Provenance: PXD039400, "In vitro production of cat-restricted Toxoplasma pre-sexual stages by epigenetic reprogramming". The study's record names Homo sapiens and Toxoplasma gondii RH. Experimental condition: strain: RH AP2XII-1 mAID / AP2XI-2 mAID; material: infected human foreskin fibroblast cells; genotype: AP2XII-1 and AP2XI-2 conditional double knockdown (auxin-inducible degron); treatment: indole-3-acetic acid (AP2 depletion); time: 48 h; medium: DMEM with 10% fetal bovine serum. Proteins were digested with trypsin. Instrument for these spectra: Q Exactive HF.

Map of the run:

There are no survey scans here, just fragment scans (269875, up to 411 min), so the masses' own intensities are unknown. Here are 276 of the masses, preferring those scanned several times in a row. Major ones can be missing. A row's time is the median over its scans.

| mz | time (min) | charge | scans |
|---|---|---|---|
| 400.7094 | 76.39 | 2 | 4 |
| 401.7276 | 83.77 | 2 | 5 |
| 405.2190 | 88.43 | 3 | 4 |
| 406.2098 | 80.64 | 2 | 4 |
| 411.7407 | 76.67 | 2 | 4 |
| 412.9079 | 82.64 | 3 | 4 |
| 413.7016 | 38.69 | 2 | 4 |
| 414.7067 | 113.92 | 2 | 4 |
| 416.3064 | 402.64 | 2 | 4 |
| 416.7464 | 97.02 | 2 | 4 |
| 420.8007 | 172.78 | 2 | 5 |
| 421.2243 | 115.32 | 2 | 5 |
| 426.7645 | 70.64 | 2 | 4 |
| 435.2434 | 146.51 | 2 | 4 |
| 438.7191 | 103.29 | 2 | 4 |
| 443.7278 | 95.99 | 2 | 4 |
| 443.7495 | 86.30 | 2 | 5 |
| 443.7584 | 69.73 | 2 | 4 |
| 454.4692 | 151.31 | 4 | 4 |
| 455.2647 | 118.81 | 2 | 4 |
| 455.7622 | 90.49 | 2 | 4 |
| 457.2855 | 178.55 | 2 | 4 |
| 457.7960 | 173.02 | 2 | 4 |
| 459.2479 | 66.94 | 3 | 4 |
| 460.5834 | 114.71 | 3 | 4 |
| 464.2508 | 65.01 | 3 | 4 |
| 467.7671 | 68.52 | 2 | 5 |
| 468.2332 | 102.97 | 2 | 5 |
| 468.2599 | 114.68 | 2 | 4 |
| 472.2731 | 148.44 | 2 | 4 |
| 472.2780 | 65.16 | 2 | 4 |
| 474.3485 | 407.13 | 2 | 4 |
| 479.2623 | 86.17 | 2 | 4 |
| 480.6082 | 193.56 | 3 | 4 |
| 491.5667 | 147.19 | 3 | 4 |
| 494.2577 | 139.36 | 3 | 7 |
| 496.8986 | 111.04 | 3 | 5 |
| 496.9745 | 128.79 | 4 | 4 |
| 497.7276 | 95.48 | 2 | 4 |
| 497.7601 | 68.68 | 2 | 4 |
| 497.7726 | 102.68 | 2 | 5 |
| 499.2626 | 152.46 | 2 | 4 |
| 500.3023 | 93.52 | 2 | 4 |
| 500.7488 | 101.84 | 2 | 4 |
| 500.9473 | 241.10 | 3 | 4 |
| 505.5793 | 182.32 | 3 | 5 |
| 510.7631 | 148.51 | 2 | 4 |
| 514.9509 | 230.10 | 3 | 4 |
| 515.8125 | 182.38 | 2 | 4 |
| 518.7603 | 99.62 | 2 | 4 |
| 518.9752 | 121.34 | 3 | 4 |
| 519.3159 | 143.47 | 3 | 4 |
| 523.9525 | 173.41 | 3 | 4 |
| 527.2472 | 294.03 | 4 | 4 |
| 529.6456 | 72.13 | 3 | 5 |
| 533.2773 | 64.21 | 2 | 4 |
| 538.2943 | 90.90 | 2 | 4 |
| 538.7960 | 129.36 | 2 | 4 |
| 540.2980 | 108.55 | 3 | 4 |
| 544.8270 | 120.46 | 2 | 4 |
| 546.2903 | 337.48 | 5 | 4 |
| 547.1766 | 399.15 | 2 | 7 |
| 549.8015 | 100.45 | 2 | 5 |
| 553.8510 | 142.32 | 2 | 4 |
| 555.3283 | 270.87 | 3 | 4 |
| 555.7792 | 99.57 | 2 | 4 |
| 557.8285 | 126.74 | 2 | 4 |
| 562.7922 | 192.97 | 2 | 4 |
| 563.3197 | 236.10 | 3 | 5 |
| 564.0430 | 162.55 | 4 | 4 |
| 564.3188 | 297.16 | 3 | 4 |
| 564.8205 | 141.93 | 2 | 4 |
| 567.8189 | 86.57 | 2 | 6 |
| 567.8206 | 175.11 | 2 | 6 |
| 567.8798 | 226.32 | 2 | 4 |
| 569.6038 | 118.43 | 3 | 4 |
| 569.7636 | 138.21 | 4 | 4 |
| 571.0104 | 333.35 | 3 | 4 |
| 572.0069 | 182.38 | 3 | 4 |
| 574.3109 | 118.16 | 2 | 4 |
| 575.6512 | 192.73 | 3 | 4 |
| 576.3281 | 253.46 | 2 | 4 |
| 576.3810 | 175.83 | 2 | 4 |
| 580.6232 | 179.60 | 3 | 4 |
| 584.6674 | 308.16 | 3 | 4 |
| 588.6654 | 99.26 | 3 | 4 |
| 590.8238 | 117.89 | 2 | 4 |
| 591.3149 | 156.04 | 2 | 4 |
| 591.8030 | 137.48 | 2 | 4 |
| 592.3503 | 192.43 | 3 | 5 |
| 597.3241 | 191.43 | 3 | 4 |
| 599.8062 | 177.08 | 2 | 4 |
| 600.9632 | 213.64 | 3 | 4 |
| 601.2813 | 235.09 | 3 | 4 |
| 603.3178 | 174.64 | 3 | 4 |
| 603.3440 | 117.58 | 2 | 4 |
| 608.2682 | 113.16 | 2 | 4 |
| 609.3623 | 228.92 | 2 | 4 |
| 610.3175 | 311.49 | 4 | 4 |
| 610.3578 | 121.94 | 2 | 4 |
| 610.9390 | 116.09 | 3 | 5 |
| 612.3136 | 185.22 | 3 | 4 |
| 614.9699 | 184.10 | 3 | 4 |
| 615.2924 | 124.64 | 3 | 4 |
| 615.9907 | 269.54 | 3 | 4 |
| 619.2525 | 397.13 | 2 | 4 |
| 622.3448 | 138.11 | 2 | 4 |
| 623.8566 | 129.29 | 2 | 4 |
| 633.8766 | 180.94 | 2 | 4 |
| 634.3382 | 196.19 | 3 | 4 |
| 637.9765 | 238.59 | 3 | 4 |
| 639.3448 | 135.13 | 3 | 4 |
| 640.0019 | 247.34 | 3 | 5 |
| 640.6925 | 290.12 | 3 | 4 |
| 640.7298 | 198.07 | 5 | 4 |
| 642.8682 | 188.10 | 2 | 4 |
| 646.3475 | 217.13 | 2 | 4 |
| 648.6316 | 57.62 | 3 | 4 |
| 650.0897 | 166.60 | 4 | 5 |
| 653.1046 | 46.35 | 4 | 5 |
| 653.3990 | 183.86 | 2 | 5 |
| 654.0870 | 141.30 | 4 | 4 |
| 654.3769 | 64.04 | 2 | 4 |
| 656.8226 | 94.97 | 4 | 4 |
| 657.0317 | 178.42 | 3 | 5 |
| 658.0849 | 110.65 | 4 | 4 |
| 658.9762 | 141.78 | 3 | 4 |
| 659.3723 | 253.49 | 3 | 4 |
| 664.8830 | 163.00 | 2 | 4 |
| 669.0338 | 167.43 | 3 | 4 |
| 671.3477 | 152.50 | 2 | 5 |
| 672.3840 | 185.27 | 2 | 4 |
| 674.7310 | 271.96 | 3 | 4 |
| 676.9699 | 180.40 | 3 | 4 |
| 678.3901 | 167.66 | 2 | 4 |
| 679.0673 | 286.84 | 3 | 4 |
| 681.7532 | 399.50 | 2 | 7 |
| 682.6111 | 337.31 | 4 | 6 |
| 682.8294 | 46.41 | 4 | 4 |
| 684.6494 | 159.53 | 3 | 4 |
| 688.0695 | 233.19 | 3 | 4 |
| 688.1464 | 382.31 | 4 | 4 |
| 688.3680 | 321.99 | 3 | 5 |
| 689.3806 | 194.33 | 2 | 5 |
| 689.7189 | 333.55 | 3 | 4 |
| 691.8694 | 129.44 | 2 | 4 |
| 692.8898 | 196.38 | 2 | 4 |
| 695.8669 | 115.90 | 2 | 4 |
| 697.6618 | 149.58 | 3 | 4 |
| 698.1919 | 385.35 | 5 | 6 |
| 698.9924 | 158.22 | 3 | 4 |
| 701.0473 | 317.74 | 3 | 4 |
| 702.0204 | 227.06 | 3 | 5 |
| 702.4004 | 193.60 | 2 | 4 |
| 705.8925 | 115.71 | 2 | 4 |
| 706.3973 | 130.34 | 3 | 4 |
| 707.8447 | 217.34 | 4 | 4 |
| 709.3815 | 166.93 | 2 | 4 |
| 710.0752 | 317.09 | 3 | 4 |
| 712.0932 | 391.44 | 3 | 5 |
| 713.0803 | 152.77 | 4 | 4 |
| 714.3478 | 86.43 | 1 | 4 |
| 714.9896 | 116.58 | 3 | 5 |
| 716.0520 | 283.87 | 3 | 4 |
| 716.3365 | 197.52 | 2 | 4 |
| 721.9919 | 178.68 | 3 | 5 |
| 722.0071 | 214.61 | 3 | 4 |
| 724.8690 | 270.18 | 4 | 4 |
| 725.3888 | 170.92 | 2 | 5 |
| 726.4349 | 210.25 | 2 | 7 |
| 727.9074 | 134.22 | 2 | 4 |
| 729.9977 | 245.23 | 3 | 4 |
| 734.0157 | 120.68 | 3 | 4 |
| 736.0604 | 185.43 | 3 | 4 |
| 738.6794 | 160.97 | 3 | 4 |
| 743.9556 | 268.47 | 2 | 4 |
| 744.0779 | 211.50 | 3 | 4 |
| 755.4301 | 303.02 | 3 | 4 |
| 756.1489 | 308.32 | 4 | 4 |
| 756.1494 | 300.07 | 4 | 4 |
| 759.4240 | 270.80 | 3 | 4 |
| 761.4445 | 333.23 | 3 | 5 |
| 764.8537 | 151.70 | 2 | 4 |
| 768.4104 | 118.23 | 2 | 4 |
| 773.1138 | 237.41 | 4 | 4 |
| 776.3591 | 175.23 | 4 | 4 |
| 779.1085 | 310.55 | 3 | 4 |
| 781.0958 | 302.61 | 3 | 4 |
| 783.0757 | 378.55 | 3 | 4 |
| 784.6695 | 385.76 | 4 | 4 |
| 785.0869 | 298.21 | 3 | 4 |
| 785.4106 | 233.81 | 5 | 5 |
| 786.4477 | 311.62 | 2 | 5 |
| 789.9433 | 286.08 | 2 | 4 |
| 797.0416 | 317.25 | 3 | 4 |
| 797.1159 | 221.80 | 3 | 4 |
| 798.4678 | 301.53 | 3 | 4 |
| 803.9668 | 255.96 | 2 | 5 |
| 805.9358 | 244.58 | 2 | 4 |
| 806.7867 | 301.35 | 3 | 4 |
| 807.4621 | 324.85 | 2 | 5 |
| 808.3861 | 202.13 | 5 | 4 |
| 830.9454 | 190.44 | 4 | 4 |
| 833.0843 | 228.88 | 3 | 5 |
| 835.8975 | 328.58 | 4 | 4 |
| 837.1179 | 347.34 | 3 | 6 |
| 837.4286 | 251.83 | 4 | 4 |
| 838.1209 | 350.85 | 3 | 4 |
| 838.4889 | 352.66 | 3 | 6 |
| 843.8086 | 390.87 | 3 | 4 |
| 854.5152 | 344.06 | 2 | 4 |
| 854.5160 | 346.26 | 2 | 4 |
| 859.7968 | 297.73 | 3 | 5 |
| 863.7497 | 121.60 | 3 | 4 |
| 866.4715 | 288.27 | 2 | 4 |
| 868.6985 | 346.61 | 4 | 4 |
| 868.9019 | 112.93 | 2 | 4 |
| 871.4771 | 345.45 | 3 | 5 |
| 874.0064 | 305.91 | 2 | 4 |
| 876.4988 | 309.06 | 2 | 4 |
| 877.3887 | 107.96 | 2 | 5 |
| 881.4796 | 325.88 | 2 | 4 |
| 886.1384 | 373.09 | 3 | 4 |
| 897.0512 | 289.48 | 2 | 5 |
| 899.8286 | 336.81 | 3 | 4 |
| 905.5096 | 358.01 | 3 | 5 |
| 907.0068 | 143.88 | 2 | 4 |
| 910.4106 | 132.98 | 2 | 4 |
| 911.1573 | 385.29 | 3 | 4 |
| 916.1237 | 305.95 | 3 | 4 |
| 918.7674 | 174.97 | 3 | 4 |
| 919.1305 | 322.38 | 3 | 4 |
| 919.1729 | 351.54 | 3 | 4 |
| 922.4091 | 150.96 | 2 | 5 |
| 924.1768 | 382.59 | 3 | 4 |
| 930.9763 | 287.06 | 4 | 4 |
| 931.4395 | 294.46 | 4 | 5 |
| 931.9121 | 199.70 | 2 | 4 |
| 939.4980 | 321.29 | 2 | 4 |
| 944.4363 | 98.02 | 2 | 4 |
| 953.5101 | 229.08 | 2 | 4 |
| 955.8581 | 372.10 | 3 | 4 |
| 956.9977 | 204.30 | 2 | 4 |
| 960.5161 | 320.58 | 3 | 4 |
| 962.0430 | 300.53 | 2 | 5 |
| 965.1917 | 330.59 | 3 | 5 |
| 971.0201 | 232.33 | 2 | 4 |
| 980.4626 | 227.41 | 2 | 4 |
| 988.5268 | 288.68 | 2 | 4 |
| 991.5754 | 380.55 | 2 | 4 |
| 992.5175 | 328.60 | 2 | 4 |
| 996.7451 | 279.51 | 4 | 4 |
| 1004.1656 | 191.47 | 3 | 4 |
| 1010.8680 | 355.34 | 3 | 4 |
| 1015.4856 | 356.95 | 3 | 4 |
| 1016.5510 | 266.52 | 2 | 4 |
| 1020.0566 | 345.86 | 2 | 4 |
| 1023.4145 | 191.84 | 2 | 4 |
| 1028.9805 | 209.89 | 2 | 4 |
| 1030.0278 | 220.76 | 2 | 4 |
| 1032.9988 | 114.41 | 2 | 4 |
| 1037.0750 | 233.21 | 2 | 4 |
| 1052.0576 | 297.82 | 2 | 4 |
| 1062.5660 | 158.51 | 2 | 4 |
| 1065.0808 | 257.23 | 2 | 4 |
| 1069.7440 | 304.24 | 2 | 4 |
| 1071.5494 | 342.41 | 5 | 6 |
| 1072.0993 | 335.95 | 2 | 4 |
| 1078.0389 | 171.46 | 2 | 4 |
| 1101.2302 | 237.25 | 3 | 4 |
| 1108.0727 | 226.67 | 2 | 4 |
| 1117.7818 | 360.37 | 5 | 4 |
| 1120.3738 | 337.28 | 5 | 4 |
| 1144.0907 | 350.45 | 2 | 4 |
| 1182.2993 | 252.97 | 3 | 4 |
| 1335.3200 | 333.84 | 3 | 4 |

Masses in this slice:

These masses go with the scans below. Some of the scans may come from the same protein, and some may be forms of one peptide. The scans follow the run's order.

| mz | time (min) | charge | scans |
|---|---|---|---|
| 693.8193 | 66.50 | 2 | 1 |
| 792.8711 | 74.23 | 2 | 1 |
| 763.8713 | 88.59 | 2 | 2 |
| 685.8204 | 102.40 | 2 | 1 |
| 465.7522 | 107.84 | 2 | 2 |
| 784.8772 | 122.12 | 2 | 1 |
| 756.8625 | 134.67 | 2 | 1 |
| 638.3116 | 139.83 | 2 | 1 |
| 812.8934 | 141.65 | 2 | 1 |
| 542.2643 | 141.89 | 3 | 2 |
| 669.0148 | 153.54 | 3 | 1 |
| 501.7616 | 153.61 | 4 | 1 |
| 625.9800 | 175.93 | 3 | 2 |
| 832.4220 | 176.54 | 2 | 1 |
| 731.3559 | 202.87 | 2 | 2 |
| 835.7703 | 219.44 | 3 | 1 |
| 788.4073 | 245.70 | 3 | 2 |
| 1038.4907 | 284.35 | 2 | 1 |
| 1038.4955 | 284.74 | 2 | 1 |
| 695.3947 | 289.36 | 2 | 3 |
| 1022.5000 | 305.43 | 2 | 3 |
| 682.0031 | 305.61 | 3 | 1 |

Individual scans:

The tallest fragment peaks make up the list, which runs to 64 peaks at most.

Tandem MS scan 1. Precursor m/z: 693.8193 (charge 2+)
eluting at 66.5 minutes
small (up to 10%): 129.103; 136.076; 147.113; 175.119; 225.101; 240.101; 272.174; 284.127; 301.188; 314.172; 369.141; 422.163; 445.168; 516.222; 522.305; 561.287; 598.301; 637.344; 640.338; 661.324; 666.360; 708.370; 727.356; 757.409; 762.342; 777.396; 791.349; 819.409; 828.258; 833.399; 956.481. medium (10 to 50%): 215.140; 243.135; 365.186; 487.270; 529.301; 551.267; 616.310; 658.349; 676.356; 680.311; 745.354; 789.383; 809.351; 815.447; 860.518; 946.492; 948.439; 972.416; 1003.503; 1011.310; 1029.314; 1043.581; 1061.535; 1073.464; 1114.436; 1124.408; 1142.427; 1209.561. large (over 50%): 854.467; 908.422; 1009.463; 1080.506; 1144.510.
Interpretation: IEATYEEWM[+15.9949]AK
Match probability: 0.99
Alternative assignments: none found
Protein: p97 (TGRH88_005760, O15644, Toxoplasma gondii)
Peak assignments:
  129.103 y1-H2O
  136.076 Imm-Y
  147.113 y1
  215.140 a2
  243.135 b2
  301.188 y3-CH4SO
  314.172 b3
  365.186 y3
  487.270 y4-CH4SO
  551.267 y4
  616.310 y5-CH4SO
  680.311 y5
  745.354 y6-CH4SO
  791.349 y6-H2O
  809.351 y6
  908.422 y7-CH4SO
  972.416 y7
  1009.463 y8-CH4SO
  1073.464 y8
  1080.506 y9-CH4SO
  1144.510 y9

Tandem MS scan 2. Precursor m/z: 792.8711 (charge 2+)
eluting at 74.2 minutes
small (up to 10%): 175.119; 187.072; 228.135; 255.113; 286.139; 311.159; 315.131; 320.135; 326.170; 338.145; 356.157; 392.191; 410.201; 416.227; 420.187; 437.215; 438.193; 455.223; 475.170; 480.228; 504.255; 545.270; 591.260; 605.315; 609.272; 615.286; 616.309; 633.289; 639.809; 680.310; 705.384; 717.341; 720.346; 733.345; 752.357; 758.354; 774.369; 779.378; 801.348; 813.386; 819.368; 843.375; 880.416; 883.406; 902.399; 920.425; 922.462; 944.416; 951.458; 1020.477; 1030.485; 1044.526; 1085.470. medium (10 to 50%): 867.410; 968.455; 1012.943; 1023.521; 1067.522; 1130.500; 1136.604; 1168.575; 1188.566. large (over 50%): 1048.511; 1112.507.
Interpretation: GNTTVPATYAEWM[+15.9949]K
Match probability: 0.90
Alternative assignments: none found
Protein: p97 (TGRH88_005760, O15644, Toxoplasma gondii)
Peak assignments:
  255.113 b3-H2O
  356.157 b4-H2O
  416.227 y3-CH4SO
  455.223 b5-H2O
  480.228 y3
  545.270 y4-CH4SO
  591.260 y4-H2O
  609.272 y4
  616.309 y5-CH4SO
  633.289 internal PATYAE
  680.310 y5
  779.378 y6-CH4SO
  843.375 y6
  880.416 y7-CH4SO
  944.416 y7
  951.458 y8-CH4SO
  1048.511 y9-CH4SO
  1112.507 y9
Apparently also in the isolation window: GEVQTVTFDTEEVK [z=2] - b2 187.072, b3 286.139, y5 605.315, y6 720.346, y7 867.410, y8 968.455, y9 1067.522, y10 1168.575

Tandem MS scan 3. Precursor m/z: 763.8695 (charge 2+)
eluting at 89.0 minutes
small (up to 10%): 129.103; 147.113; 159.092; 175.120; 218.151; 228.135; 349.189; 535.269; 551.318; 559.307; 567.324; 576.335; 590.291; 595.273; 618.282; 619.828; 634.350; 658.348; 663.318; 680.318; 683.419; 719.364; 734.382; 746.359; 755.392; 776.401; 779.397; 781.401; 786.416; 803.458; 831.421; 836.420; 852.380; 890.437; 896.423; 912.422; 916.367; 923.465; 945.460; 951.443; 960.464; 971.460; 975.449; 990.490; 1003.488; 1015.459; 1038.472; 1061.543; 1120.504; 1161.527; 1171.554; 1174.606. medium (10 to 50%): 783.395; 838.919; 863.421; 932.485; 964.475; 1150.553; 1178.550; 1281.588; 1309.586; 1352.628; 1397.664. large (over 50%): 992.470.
Interpretation: RIEATYEEWMAK
Match probability: 0.99
Alternative assignments: none found
Protein: p97 (TGRH88_005760, O15644, Toxoplasma gondii)
Peak assignments:
  129.103 y1-H2O
  147.113 y1
  159.092 Imm-W
  218.151 y2
  349.189 y3
  535.269 y4
  734.382 b6
  863.421 b7
  964.475 a8
  975.449 b8-NH3
  992.470 b8
  1150.553 a9
  1161.527 b9-NH3
  1178.550 b9
  1281.588 a10
  1309.586 b10
  1352.628 y11-H2O

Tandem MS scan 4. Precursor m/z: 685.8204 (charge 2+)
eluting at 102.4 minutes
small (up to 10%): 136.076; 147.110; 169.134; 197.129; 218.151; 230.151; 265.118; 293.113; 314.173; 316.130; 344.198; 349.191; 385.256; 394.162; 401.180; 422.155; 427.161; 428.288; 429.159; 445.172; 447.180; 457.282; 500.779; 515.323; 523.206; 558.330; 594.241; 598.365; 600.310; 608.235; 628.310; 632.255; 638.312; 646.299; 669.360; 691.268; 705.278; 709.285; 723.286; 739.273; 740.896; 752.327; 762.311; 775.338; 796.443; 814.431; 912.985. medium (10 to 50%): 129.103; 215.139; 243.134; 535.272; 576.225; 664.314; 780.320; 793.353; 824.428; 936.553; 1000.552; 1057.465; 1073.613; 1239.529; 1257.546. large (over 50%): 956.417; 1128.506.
Relative to scan 1, the neutral mass is about 16.00 Da lighter. The peaks in common include that scan's b2, b3 and y1. Shifted by that mass: scan 1's y3 to 349.191, y4 to 535.272, y5 to 664.314, y6 to 793.353, y7 to 956.417.
Interpretation: IEATYEEWMAK
Match probability: 0.99
Alternative assignments: none found
Protein: p97 (TGRH88_005760, O15644, Toxoplasma gondii)
Peak assignments:
  129.103 y1-H2O
  136.076 Imm-Y
  147.110 y1
  215.139 a2
  218.151 y2
  243.134 b2
  265.118 internal TY
  293.113 internal YE
  314.173 b3
  316.130 internal EW
  349.191 y3
  394.162 internal TYE
  422.155 internal YEE
  427.161 internal EEW-H2O
  445.172 internal EEW
  523.206 internal TYEE
  535.272 y4
  608.235 internal YEEW
  646.299 y5-H2O
  664.314 y5
  775.338 y6-H2O
  793.353 y6
  956.417 y7
  1057.465 y8
  1128.506 y9
  1239.529 y10-H2O
  1257.546 y10

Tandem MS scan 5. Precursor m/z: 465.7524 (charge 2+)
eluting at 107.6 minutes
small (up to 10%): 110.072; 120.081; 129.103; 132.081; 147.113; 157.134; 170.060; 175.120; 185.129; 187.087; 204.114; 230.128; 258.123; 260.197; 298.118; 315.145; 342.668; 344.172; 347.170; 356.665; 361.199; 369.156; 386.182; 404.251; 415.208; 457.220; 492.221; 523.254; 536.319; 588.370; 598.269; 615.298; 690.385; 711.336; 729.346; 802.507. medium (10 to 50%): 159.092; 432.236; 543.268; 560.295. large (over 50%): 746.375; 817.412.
Interpretation: LAWQAWR
Match probability: 0.99
Alternative assignments: none found
Protein: p97 (TGRH88_005760, O15644, Toxoplasma gondii)
Peak assignments:
  157.134 a2
  159.092 Imm-W
  175.120 y1
  185.129 b2
  230.128 internal AW-CO
  258.123 internal AW
  344.172 y2-NH3
  361.199 y2
  415.208 y3-NH3
  432.236 y3
  543.268 y4-NH3
  560.295 y4
  729.346 y5-NH3
  746.375 y5
  817.412 y6
Apparently also in the isolation window: WQAAHTLASGLLK [z=3] - y1 147.113, y2 260.197, b2 315.145, b3 386.182, b4 457.220, y6 588.370, y8 802.507

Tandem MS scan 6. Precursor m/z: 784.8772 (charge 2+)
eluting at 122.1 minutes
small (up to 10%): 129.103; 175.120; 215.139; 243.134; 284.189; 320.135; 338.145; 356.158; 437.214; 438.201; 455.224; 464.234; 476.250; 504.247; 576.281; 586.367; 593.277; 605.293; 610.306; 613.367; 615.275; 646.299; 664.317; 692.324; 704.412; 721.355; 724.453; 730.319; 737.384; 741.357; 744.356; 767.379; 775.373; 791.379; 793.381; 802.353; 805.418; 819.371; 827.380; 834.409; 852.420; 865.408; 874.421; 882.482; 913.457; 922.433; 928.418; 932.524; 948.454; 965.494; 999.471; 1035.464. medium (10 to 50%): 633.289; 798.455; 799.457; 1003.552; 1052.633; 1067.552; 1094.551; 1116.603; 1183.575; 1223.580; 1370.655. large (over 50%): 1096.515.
Against scan 2, the neutral mass is about 15.99 Da lighter. Moved by the same mass: scan 2's y3 to 464.234, y4 to 593.277, y5 to 664.317, y6 to 827.380, y7 to 928.418.
Interpretation: GNTTVPATYAEWMK
Match probability: 0.99
Alternative assignments: none found
Protein: p97 (TGRH88_005760, O15644, Toxoplasma gondii)
Peak assignments:
  129.103 y1-H2O
  356.158 b4-H2O
  455.224 b5-H2O
  464.234 y3
  504.247 internal PATYA
  593.277 y4
  633.289 internal PATYAE
  646.299 y5-H2O
  664.317 y5
  827.380 y6
  928.418 y7
  999.471 y8
  1096.515 y9

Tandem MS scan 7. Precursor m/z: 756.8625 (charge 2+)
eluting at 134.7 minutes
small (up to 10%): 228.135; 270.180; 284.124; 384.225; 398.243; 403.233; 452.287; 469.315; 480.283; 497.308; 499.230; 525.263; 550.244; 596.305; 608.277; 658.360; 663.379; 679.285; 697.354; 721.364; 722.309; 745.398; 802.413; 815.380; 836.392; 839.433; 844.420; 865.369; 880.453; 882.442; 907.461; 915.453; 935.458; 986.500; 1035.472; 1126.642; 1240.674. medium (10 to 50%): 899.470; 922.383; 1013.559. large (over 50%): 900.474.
Interpretation: DPAGWAAFTAYNTK
Match probability: 0.90
Alternative assignments: none found
Protein: p97 (TGRH88_005760, O15644, Toxoplasma gondii)
Peak assignments:
  284.124 b3
  525.263 y4
  596.305 y5
  697.354 y6
  844.420 y7
  915.453 y8
  986.500 y9

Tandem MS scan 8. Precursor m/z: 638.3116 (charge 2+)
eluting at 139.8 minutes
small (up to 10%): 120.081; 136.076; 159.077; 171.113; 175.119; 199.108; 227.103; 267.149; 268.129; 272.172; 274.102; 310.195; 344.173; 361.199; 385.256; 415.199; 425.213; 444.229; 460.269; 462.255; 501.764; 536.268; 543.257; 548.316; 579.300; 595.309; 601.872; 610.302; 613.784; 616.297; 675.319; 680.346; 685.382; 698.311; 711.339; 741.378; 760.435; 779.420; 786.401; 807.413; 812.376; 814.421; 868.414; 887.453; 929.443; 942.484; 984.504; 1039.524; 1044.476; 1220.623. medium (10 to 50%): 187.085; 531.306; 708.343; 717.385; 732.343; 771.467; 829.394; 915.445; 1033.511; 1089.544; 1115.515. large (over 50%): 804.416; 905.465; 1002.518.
Interpretation: DASPTSWAVWR
Match probability: 0.99
Alternative assignments: none found
Protein: p97 (TGRH88_005760, O15644, Toxoplasma gondii)
Peak assignments:
  159.077 a2
  171.113 internal AV
  175.119 y1
  199.108 internal PT
  274.102 b3
  344.173 y2-NH3
  361.199 y2
  444.229 y7-H2O(2+)
  460.269 y3
  501.764 y8(2+)
  531.306 y4
  536.268 y9-H2O(2+)
  543.257 internal PTSWA
  717.385 y5
  786.401 y6-H2O
  804.416 y6
  887.453 y7-H2O
  905.465 y7
  984.504 y8-H2O
  1002.518 y8
  1089.544 y9
Apparently also in the isolation window: DVFFYQADDEHYIPR [z=3] - y2 272.172, y3 385.256, y4 548.316, y5 685.382, y6 814.421, y7 929.443, y8 1044.476, y9 1115.515

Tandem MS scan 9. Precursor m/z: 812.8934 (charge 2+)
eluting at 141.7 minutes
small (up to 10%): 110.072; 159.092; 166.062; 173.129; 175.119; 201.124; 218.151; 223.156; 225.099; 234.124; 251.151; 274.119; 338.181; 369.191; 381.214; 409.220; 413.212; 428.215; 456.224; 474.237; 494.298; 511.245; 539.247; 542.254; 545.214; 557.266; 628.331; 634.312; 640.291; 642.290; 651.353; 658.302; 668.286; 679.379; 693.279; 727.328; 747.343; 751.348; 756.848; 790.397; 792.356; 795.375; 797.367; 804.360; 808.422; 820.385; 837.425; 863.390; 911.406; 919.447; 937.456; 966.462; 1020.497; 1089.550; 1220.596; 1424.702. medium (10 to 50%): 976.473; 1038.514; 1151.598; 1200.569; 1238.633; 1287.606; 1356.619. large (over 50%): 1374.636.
Interpretation: IHSSYAEWLEAYR
Match probability: 0.99
Alternative assignments: none found
Protein: p97 (TGRH88_005760, O15644, Toxoplasma gondii)
Peak assignments:
  110.072 Imm-H
  159.092 Imm-W
  175.119 y1
  223.156 a2
  225.099 internal HS
  251.151 b2
  338.181 b3
  409.220 y3
  634.312 y5-NH3
  651.353 y5
  747.343 y12-H2O(2+)
  837.425 y6
  966.462 y7
  1200.569 y9
  1287.606 b11
  1356.619 y11-H2O
  1374.636 y11
Apparently also in the isolation window: TVWSLTEEGQLYAK [z=2] - b2 201.124, y2 218.151, y3 381.214, b4 474.237, y4 494.298, y6 679.379, y7 808.422, y9 1038.514, y10 1151.598, y11 1238.633, y12 1424.702

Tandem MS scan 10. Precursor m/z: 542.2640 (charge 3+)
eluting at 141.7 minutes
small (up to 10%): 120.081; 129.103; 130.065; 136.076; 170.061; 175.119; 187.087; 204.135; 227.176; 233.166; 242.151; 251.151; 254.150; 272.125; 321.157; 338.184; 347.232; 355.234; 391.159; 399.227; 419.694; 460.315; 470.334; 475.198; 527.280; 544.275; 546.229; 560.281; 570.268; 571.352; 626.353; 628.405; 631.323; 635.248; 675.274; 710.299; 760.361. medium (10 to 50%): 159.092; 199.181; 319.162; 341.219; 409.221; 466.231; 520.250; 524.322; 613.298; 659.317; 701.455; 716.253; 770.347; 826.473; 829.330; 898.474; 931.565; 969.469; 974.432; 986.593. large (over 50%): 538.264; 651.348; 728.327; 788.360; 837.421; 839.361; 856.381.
The same neutral mass as scan 9, in a different charge state and at about the same time. Recurring here: that scan's b2, b3, y1, y3, y5 and y6.
Interpretation: IHSSYAEWLEAYR
Match probability: 0.99
Alternative assignments: none found
Protein: p97 (TGRH88_005760, O15644, Toxoplasma gondii)
Peak assignments:
  136.076 Imm-Y
  159.092 Imm-W
  175.119 y1
  251.151 b2
  321.157 y2-NH3
  338.184 b3
  409.221 y3
  475.198 internal HSSY
  520.250 y4-H2O
  538.264 y4
  570.268 b5-H2O
  631.323 a6
  651.348 y5
  659.317 b6
  760.361 a7
  770.347 b7-H2O
  788.360 b7
  837.421 y6
  974.432 b8

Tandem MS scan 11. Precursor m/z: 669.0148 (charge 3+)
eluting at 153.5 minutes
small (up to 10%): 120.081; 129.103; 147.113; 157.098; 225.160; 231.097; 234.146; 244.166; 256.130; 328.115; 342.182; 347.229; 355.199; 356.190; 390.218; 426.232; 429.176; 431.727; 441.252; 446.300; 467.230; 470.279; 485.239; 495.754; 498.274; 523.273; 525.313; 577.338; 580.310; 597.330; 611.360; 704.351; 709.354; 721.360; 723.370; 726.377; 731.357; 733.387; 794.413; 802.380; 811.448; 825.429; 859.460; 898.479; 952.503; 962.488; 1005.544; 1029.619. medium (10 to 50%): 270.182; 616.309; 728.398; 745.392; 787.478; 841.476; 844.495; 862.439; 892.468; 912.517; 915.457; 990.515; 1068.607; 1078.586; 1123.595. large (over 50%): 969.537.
Interpretation: KAHEGPLEQVLADPEGWK with an M+1 precursor
Match probability: 0.99
Alternative assignments: none found
Protein: p97 (TGRH88_005760, O15644, Toxoplasma gondii)
Peak assignments:
  129.103 y1-H2O
  147.113 y1
  390.218 y3
  431.727 b8(2+)
  495.754 b9(2+)
  523.273 b5
  616.309 y5
  733.387 b7
  802.380 y7
  862.439 b8
  915.457 y8
  990.515 b9

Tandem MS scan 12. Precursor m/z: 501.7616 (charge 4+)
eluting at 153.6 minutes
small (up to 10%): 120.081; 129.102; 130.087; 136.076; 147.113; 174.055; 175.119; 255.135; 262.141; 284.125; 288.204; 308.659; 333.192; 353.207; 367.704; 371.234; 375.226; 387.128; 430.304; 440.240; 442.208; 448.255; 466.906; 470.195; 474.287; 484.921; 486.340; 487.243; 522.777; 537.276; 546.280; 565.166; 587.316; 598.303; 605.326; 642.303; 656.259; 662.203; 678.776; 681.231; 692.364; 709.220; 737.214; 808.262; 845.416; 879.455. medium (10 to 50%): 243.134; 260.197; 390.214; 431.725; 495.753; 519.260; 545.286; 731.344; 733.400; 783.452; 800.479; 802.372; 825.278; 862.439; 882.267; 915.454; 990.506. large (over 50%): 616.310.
Interpretation: KAHEGPLEQVLADPEGWK
Match probability: 0.99
Alternative assignments: none found
Protein: p97 (TGRH88_005760, O15644, Toxoplasma gondii)
Peak assignments:
  129.102 y1-H2O
  130.087 y1-NH3
  147.113 y1
  243.134 internal LE
  284.125 internal EGP
  308.659 y5(2+)
  333.192 y2
  390.214 y3
  431.725 b8(2+)
  487.243 b9-NH3(2+)
  495.753 b9(2+)
  519.260 y4
  545.286 b10(2+)
  598.303 y5-H2O
  616.310 y5
  731.344 y6
  733.400 b7
  802.372 y7
  845.416 b8-NH3
  862.439 b8
  915.454 y8
  990.506 b9

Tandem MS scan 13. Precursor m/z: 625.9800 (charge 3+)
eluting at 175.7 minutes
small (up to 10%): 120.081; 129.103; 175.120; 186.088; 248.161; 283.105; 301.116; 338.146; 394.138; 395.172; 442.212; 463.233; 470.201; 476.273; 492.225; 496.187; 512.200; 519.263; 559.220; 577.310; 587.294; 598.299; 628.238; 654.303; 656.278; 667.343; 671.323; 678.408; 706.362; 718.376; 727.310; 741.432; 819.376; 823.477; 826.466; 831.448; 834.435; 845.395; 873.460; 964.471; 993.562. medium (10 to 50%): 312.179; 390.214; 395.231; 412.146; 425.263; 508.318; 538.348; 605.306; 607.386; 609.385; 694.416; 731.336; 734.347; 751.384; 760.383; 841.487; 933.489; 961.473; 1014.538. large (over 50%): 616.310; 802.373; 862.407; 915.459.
Relative to scan 12, this peptide measures about 128.10 Da lighter. Shared peaks include that scan's y3, y4, y5, y6, y7 and y8. Shifted by that mass: that scan's b7 to 605.306 (b6 here), b8 to 734.347 (b7 here), b9 to 862.407 (b8 here).
Interpretation: AHEGPLEQVLADPEGWK
Match probability: 0.99
Alternative assignments: none found
Protein: p97 (TGRH88_005760, O15644, Toxoplasma gondii)
Peak assignments:
  129.103 y1-H2O
  338.146 b3
  390.214 y3
  395.172 b4
  470.201 internal PEGW
  492.225 b5
  519.263 y4
  577.310 a6
  587.294 b6-H2O
  598.299 y5-H2O
  605.306 b6
  616.310 y5
  731.336 y6
  734.347 b7
  802.373 y7
  862.407 b8
  915.459 y8
  961.473 b9
  1014.538 y9

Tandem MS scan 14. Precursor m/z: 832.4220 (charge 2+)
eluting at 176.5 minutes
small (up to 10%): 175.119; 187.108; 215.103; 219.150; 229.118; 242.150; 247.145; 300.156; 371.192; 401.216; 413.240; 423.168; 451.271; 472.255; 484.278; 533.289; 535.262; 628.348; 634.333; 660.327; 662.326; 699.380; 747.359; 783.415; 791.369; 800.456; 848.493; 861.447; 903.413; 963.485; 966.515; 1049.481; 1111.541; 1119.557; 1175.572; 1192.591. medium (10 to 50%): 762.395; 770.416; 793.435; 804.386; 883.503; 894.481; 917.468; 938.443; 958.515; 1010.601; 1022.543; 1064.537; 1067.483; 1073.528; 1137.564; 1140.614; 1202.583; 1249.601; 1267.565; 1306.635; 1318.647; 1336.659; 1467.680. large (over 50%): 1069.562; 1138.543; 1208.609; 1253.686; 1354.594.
Interpretation: DVLQADGATGWVLYR
Match probability: 0.90
Alternative assignments: none found
Protein: p97 (TGRH88_005760, O15644, Toxoplasma gondii)
Peak assignments:
  175.119 y1
  187.108 a2
  215.103 b2
  451.271 y3
  660.327 y12-NH3(2+)
  793.435 y6
  894.481 y7
  1022.543 y9
  1119.557 y10-H2O
  1137.564 y10
  1208.609 y11
  1318.647 y12-H2O
  1336.659 y12
Apparently also in the isolation window: TPLSEAEFEEIMNR [z=2] - y4 533.289, y5 662.326, y6 791.369, y7 938.443, y8 1067.483, y10 1267.565, y11 1354.594, y12 1467.680

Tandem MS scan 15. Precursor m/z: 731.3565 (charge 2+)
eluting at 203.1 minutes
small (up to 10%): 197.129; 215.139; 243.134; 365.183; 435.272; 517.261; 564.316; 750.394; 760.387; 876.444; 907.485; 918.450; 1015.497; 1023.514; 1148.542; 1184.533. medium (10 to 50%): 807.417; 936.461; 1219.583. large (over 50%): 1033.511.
Interpretation: ELADPEGWELFR
Match probability: 0.99
Alternative assignments: none found
Protein: p97 (TGRH88_005760, O15644, Toxoplasma gondii)
Peak assignments:
  215.139 a2
  243.134 b2
  435.272 y3
  517.261 y8(2+)
  564.316 y4
  750.394 y5
  807.417 y6
  918.450 y7-H2O
  936.461 y7
  1015.497 y8-H2O
  1033.511 y8
  1148.542 y9
  1219.583 y10

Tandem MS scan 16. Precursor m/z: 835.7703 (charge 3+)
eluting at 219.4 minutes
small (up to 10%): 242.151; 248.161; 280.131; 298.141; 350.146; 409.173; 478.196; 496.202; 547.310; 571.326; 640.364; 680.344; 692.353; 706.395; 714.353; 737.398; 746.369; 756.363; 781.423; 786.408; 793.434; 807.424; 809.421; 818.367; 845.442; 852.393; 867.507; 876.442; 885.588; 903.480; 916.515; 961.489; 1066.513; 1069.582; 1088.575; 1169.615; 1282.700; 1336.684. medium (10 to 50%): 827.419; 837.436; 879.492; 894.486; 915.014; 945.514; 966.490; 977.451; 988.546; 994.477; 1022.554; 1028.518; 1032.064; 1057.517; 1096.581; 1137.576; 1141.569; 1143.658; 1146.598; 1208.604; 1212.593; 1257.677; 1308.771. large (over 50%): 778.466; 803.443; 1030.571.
Relative to scan 14, this peptide measures about 841.46 Da heavier. The peaks in common include scan 14's y6, y7, y9, y10, y11 and y12.
Interpretation: [-17.0265]-QTHPGPLKDVLQADGATGWVLYR
Match probability: 0.90
Alternative assignments: none found
Protein: p97 (TGRH88_005760, O15644, Toxoplasma gondii)
Peak assignments:
  350.146 b3
  714.353 b7
  793.434 y6
  876.442 b18-H2O(2+)
  894.486 y7
  1022.554 y9
  1069.582 y20-H2O(2+)
  1137.576 y10
  1169.615 b11
  1208.604 y11
  1336.684 y12

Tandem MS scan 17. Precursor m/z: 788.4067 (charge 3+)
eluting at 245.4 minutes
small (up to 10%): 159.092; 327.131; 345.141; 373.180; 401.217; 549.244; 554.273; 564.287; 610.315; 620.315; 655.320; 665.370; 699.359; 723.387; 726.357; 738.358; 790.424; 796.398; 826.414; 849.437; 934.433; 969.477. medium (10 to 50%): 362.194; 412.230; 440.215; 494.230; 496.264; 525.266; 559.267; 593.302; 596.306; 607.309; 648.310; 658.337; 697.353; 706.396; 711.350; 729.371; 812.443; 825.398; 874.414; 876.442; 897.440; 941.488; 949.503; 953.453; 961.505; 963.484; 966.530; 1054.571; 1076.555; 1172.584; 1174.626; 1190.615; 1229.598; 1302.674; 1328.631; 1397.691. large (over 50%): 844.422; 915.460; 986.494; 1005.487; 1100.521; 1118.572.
Relative to scan 7, the neutral mass is about 850.49 Da heavier. Shared peaks include scan 7's y4, y5, y6, y7, y8 and y9.
Interpretation: GPLNEVLKDPAGWAAFTAYNTK
Match probability: 0.90
Alternative assignments: none found
Protein: p97 (TGRH88_005760, O15644, Toxoplasma gondii)
Peak assignments:
  159.092 Imm-W
  494.230 b5-NH3
  525.266 y4
  554.273 internal PAGWAA
  593.302 b6-NH3
  596.306 y5
  610.315 b6
  697.353 y6
  699.359 y19(3+)
  826.414 y7-H2O
  844.422 y7
  897.440 y8-H2O
  915.460 y8
  949.503 b9-NH3
  966.530 b9
  969.477 y9-NH3
  986.494 y9
  1172.584 y10
  1174.626 b12-NH3
  1229.598 y11
  1397.691 y13
Apparently also in the isolation window: DAASLIEFAVM[+15.9949]HAGK [z=2] - b4 345.141, y4 412.230, y5 559.267, y6 658.337, y7 729.371, y8 876.442, y9 1005.487, y10 1118.572

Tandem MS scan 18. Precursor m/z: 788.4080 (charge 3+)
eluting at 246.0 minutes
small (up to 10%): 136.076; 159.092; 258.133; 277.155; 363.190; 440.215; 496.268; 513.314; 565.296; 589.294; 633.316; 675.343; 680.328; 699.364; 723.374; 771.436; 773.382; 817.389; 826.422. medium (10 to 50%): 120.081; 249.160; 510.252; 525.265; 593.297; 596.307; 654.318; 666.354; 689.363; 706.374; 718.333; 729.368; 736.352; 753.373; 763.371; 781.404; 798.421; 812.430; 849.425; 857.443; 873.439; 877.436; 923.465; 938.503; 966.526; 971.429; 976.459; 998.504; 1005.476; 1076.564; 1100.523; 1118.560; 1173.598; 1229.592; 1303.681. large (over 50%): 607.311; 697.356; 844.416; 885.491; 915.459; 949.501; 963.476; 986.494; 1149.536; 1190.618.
Same precursor as scan 17. The peaks in common include scan 17's b9, y4, y5, y6, y7, y8, y9 and y11.
Interpretation: GPLNEVLKDPAGWAAFTAYNTK
Match probability: 0.90
Alternative assignments: none found
Protein: p97 (TGRH88_005760, O15644, Toxoplasma gondii)
Peak assignments:
  120.081 Imm-F
  136.076 Imm-Y
  159.092 Imm-W
  525.265 y4
  593.297 b6-NH3
  596.307 y5
  680.328 y6-NH3
  689.363 b13(2+)
  697.356 y6
  706.374 b7-NH3
  826.422 y7-H2O
  844.416 y7
  877.436 y16(2+)
  915.459 y8
  949.501 b9-NH3
  966.526 b9
  986.494 y9
  1100.523 b21-NH3(2+)
  1229.592 y11

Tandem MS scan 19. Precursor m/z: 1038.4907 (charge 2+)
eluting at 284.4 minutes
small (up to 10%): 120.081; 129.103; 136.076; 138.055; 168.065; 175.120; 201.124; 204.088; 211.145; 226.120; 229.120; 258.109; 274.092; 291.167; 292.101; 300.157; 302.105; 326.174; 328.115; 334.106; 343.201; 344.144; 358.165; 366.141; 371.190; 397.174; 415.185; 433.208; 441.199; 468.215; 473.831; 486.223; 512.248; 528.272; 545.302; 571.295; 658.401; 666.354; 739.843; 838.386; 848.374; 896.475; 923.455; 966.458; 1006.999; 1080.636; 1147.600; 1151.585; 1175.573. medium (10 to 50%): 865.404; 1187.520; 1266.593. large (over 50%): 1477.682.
Interpretation: AADLDLPDDLATW[+31.9898]LQDSGK
Match probability: 0.35
Alternative assignments: none of these (0.65)
Protein: p97 (TGRH88_005760, O15644, Toxoplasma gondii), if the peptide is right
Peak assignments:
  129.103 y1-H2O
  201.124 internal DL-CO
  211.145 internal LP
  229.120 internal DL
  258.109 b3
  291.167 y3
  300.157 internal ADL
  326.174 internal DLP
  328.115 internal PDD
  344.144 internal DLD
  371.190 b4
  415.185 internal ADLD
  433.208 internal TW[+31.9898]L
  441.199 internal DLPD
  468.215 b5-H2O
  486.223 b5
  848.374 y7-NH3
  865.404 y7
  966.458 y8
  1477.682 y13

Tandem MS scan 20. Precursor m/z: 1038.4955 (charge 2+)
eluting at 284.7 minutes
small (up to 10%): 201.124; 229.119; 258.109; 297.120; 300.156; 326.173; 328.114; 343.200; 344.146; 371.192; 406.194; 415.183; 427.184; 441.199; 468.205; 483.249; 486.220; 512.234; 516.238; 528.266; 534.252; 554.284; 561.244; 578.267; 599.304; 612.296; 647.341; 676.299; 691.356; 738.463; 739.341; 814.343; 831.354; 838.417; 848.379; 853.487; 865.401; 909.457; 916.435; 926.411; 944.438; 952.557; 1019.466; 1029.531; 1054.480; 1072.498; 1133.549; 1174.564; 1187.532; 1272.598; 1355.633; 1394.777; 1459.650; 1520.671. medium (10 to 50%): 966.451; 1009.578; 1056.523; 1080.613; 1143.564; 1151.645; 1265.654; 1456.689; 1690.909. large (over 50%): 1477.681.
Interpretation: AADLDLPDDLATW[+31.9898]LQDSGK
Match probability: 0.90
Alternative assignments: none found
Protein: p97 (TGRH88_005760, O15644, Toxoplasma gondii)
Peak assignments:
  258.109 b3
  300.156 internal ADL
  326.173 internal DLP
  328.114 internal PDD
  343.200 a4
  344.146 internal DLD
  371.192 b4
  406.194 y4
  415.183 internal ADLD
  441.199 internal DLPD
  468.205 b5-H2O
  486.220 b5
  512.234 internal PDDLA
  516.238 y5-H2O
  534.252 y5
  599.304 b6
  647.341 y6
  739.341 y13(2+)
  848.379 y7-NH3
  865.401 y7
  926.411 b9
  966.451 y8
  1133.549 y10-NH3
  1477.681 y13

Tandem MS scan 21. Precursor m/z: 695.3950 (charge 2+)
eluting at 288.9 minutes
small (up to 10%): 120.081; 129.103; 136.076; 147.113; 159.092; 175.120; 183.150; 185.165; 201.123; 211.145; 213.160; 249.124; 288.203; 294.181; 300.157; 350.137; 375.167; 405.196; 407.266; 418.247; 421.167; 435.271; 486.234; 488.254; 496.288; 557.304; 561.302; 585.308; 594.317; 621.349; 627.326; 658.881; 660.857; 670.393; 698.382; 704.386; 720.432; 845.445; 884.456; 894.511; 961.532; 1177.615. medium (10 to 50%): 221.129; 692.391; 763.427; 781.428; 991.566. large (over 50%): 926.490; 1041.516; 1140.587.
Interpretation: VLADPLGW[+31.9898]VLFK
Match probability: 0.85
Alternative assignments: none of these (0.15)
Protein: p97 (TGRH88_005760, O15644, Toxoplasma gondii)
Peak assignments:
  120.081 Imm-F
  129.103 y1-H2O
  147.113 y1
  159.092 Imm-W
  185.165 a2
  213.160 b2
  294.181 y2
  300.157 internal LAD
  375.167 internal GW[+31.9898]V
  407.266 y3
  486.234 internal PLGW[+31.9898]
  488.254 internal LGW[+31.9898]V
  496.288 y8(2+)
  585.308 internal PLGW[+31.9898]V
  781.428 y6
  884.456 b8
  894.511 y7
  991.566 y8
  1177.615 y10

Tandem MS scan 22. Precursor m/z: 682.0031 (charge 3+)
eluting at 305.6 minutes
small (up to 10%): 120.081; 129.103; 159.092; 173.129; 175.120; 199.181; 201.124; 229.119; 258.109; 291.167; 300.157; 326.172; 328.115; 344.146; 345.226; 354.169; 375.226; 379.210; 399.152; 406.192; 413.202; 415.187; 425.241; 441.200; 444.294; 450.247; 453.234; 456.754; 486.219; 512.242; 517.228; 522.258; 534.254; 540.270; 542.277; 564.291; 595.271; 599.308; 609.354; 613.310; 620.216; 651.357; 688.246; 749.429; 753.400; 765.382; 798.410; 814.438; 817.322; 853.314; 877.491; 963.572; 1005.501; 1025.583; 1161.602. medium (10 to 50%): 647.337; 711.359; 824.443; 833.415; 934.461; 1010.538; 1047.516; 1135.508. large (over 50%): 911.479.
Against scan 20, the neutral mass is about 31.99 Da lighter. Recurring here: that scan's b3, b5, b6, y4, y5 and y6. Shifted by that mass: scan 20's y7 to 833.415, y8 to 934.461.
Interpretation: AADLDLPDDLATWLQDSGK
Match probability: 0.99
Alternative assignments: none found
Protein: p97 (TGRH88_005760, O15644, Toxoplasma gondii)
Peak assignments:
  129.103 y1-H2O
  159.092 Imm-W
  258.109 b3
  291.167 y3
  406.192 y4
  486.219 b5
  517.228 y5-NH3
  534.254 y5
  599.308 b6
  647.337 y6
  833.415 y7
  934.461 y8
  1005.501 y9

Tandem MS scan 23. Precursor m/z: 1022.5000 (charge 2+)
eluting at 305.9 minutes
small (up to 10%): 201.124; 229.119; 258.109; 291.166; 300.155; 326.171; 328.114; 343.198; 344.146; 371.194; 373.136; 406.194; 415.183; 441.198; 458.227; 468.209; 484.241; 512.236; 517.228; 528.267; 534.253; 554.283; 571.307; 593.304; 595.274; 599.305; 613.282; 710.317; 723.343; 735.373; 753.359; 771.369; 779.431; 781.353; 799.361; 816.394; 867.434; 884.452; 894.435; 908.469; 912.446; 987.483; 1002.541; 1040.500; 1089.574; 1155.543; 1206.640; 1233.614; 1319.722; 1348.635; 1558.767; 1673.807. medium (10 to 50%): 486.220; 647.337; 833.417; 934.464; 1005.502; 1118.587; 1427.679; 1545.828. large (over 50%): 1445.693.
The same neutral mass as scan 22, at another charge and at about the same time. Shared peaks include scan 22's b6, y3, y4, y5, y6, y7, y8 and y9.
Interpretation: AADLDLPDDLATWLQDSGK
Match probability: 0.99
Alternative assignments: none found
Protein: p97 (TGRH88_005760, O15644, Toxoplasma gondii)
Peak assignments:
  201.124 internal DL-CO
  229.119 internal DL
  258.109 b3
  291.166 y3
  300.155 internal ADL
  326.171 internal DLP
  328.114 internal PDD
  343.198 a4
  344.146 internal DLD
  371.194 b4
  406.194 y4
  415.183 internal ADLD
  441.198 internal DLPD
  458.227 a5
  468.209 b5-H2O
  486.220 b5
  512.236 internal PDDLA
  517.228 y5-NH3
  534.253 y5
  571.307 a6
  599.305 b6
  613.282 internal PDDLAT
  647.337 y6
  816.394 y7-NH3
  833.417 y7
  934.464 y8
  987.483 y9-H2O
  1005.502 y9
  1118.587 y10
  1233.614 y11
  1348.635 y12
  1427.679 y13-H2O
  1445.693 y13
  1558.767 y14
  1673.807 y15

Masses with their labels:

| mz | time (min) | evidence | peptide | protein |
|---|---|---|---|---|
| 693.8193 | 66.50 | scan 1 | IEATYEEWM[+15.9949]AK | p97 (O15644) |
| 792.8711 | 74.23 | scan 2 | GNTTVPATYAEWM[+15.9949]K | p97 (O15644) |
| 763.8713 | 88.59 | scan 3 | RIEATYEEWMAK | p97 (O15644) |
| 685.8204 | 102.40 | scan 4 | IEATYEEWMAK | p97 (O15644) |
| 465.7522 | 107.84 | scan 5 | LAWQAWR | p97 (O15644) |
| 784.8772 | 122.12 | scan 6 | GNTTVPATYAEWMK | p97 (O15644) |
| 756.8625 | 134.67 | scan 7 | DPAGWAAFTAYNTK | p97 (O15644) |
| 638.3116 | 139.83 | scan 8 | DASPTSWAVWR | p97 (O15644) |
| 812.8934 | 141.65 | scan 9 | IHSSYAEWLEAYR | p97 (O15644) |
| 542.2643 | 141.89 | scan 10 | IHSSYAEWLEAYR | p97 (O15644) |
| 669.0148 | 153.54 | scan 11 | KAHEGPLEQVLADPEGWK with an M+1 precursor | p97 (O15644) |
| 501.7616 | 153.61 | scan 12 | KAHEGPLEQVLADPEGWK | p97 (O15644) |
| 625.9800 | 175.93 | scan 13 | AHEGPLEQVLADPEGWK | p97 (O15644) |
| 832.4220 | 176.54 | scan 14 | DVLQADGATGWVLYR | p97 (O15644) |
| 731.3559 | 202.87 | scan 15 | ELADPEGWELFR | p97 (O15644) |
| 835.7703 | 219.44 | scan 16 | [-17.0265]-QTHPGPLKDVLQADGATGWVLYR | p97 (O15644) |
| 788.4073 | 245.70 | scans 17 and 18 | GPLNEVLKDPAGWAAFTAYNTK | p97 (O15644) |
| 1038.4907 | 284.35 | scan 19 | AADLDLPDDLATW[+31.9898]LQDSGK (only a guess) | p97 (O15644), if the peptide is right |
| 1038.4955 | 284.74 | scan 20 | AADLDLPDDLATW[+31.9898]LQDSGK | p97 (O15644) |
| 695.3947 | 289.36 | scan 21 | VLADPLGW[+31.9898]VLFK | p97 (O15644) |
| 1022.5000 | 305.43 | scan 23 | AADLDLPDDLATWLQDSGK | p97 (O15644) |
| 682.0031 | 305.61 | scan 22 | AADLDLPDDLATWLQDSGK | p97 (O15644) |

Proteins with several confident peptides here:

- Scans 1, 2, 3, 4, 5, 6, 7, 8, 9, 10, 11, 12, 13, 14, 15, 16, 17, 18, 20, 21, 22 and 23: 15 peptides of p97 (TGRH88_005760, O15644, Toxoplasma gondii). These scans cover residues 239-250, 252-262, 267-288, 351-363, 380-397, 442-453, 460-473, 491-513, 518-536, 540-546 and 556-567 of its 877 residues. Scan 19 may belong here too.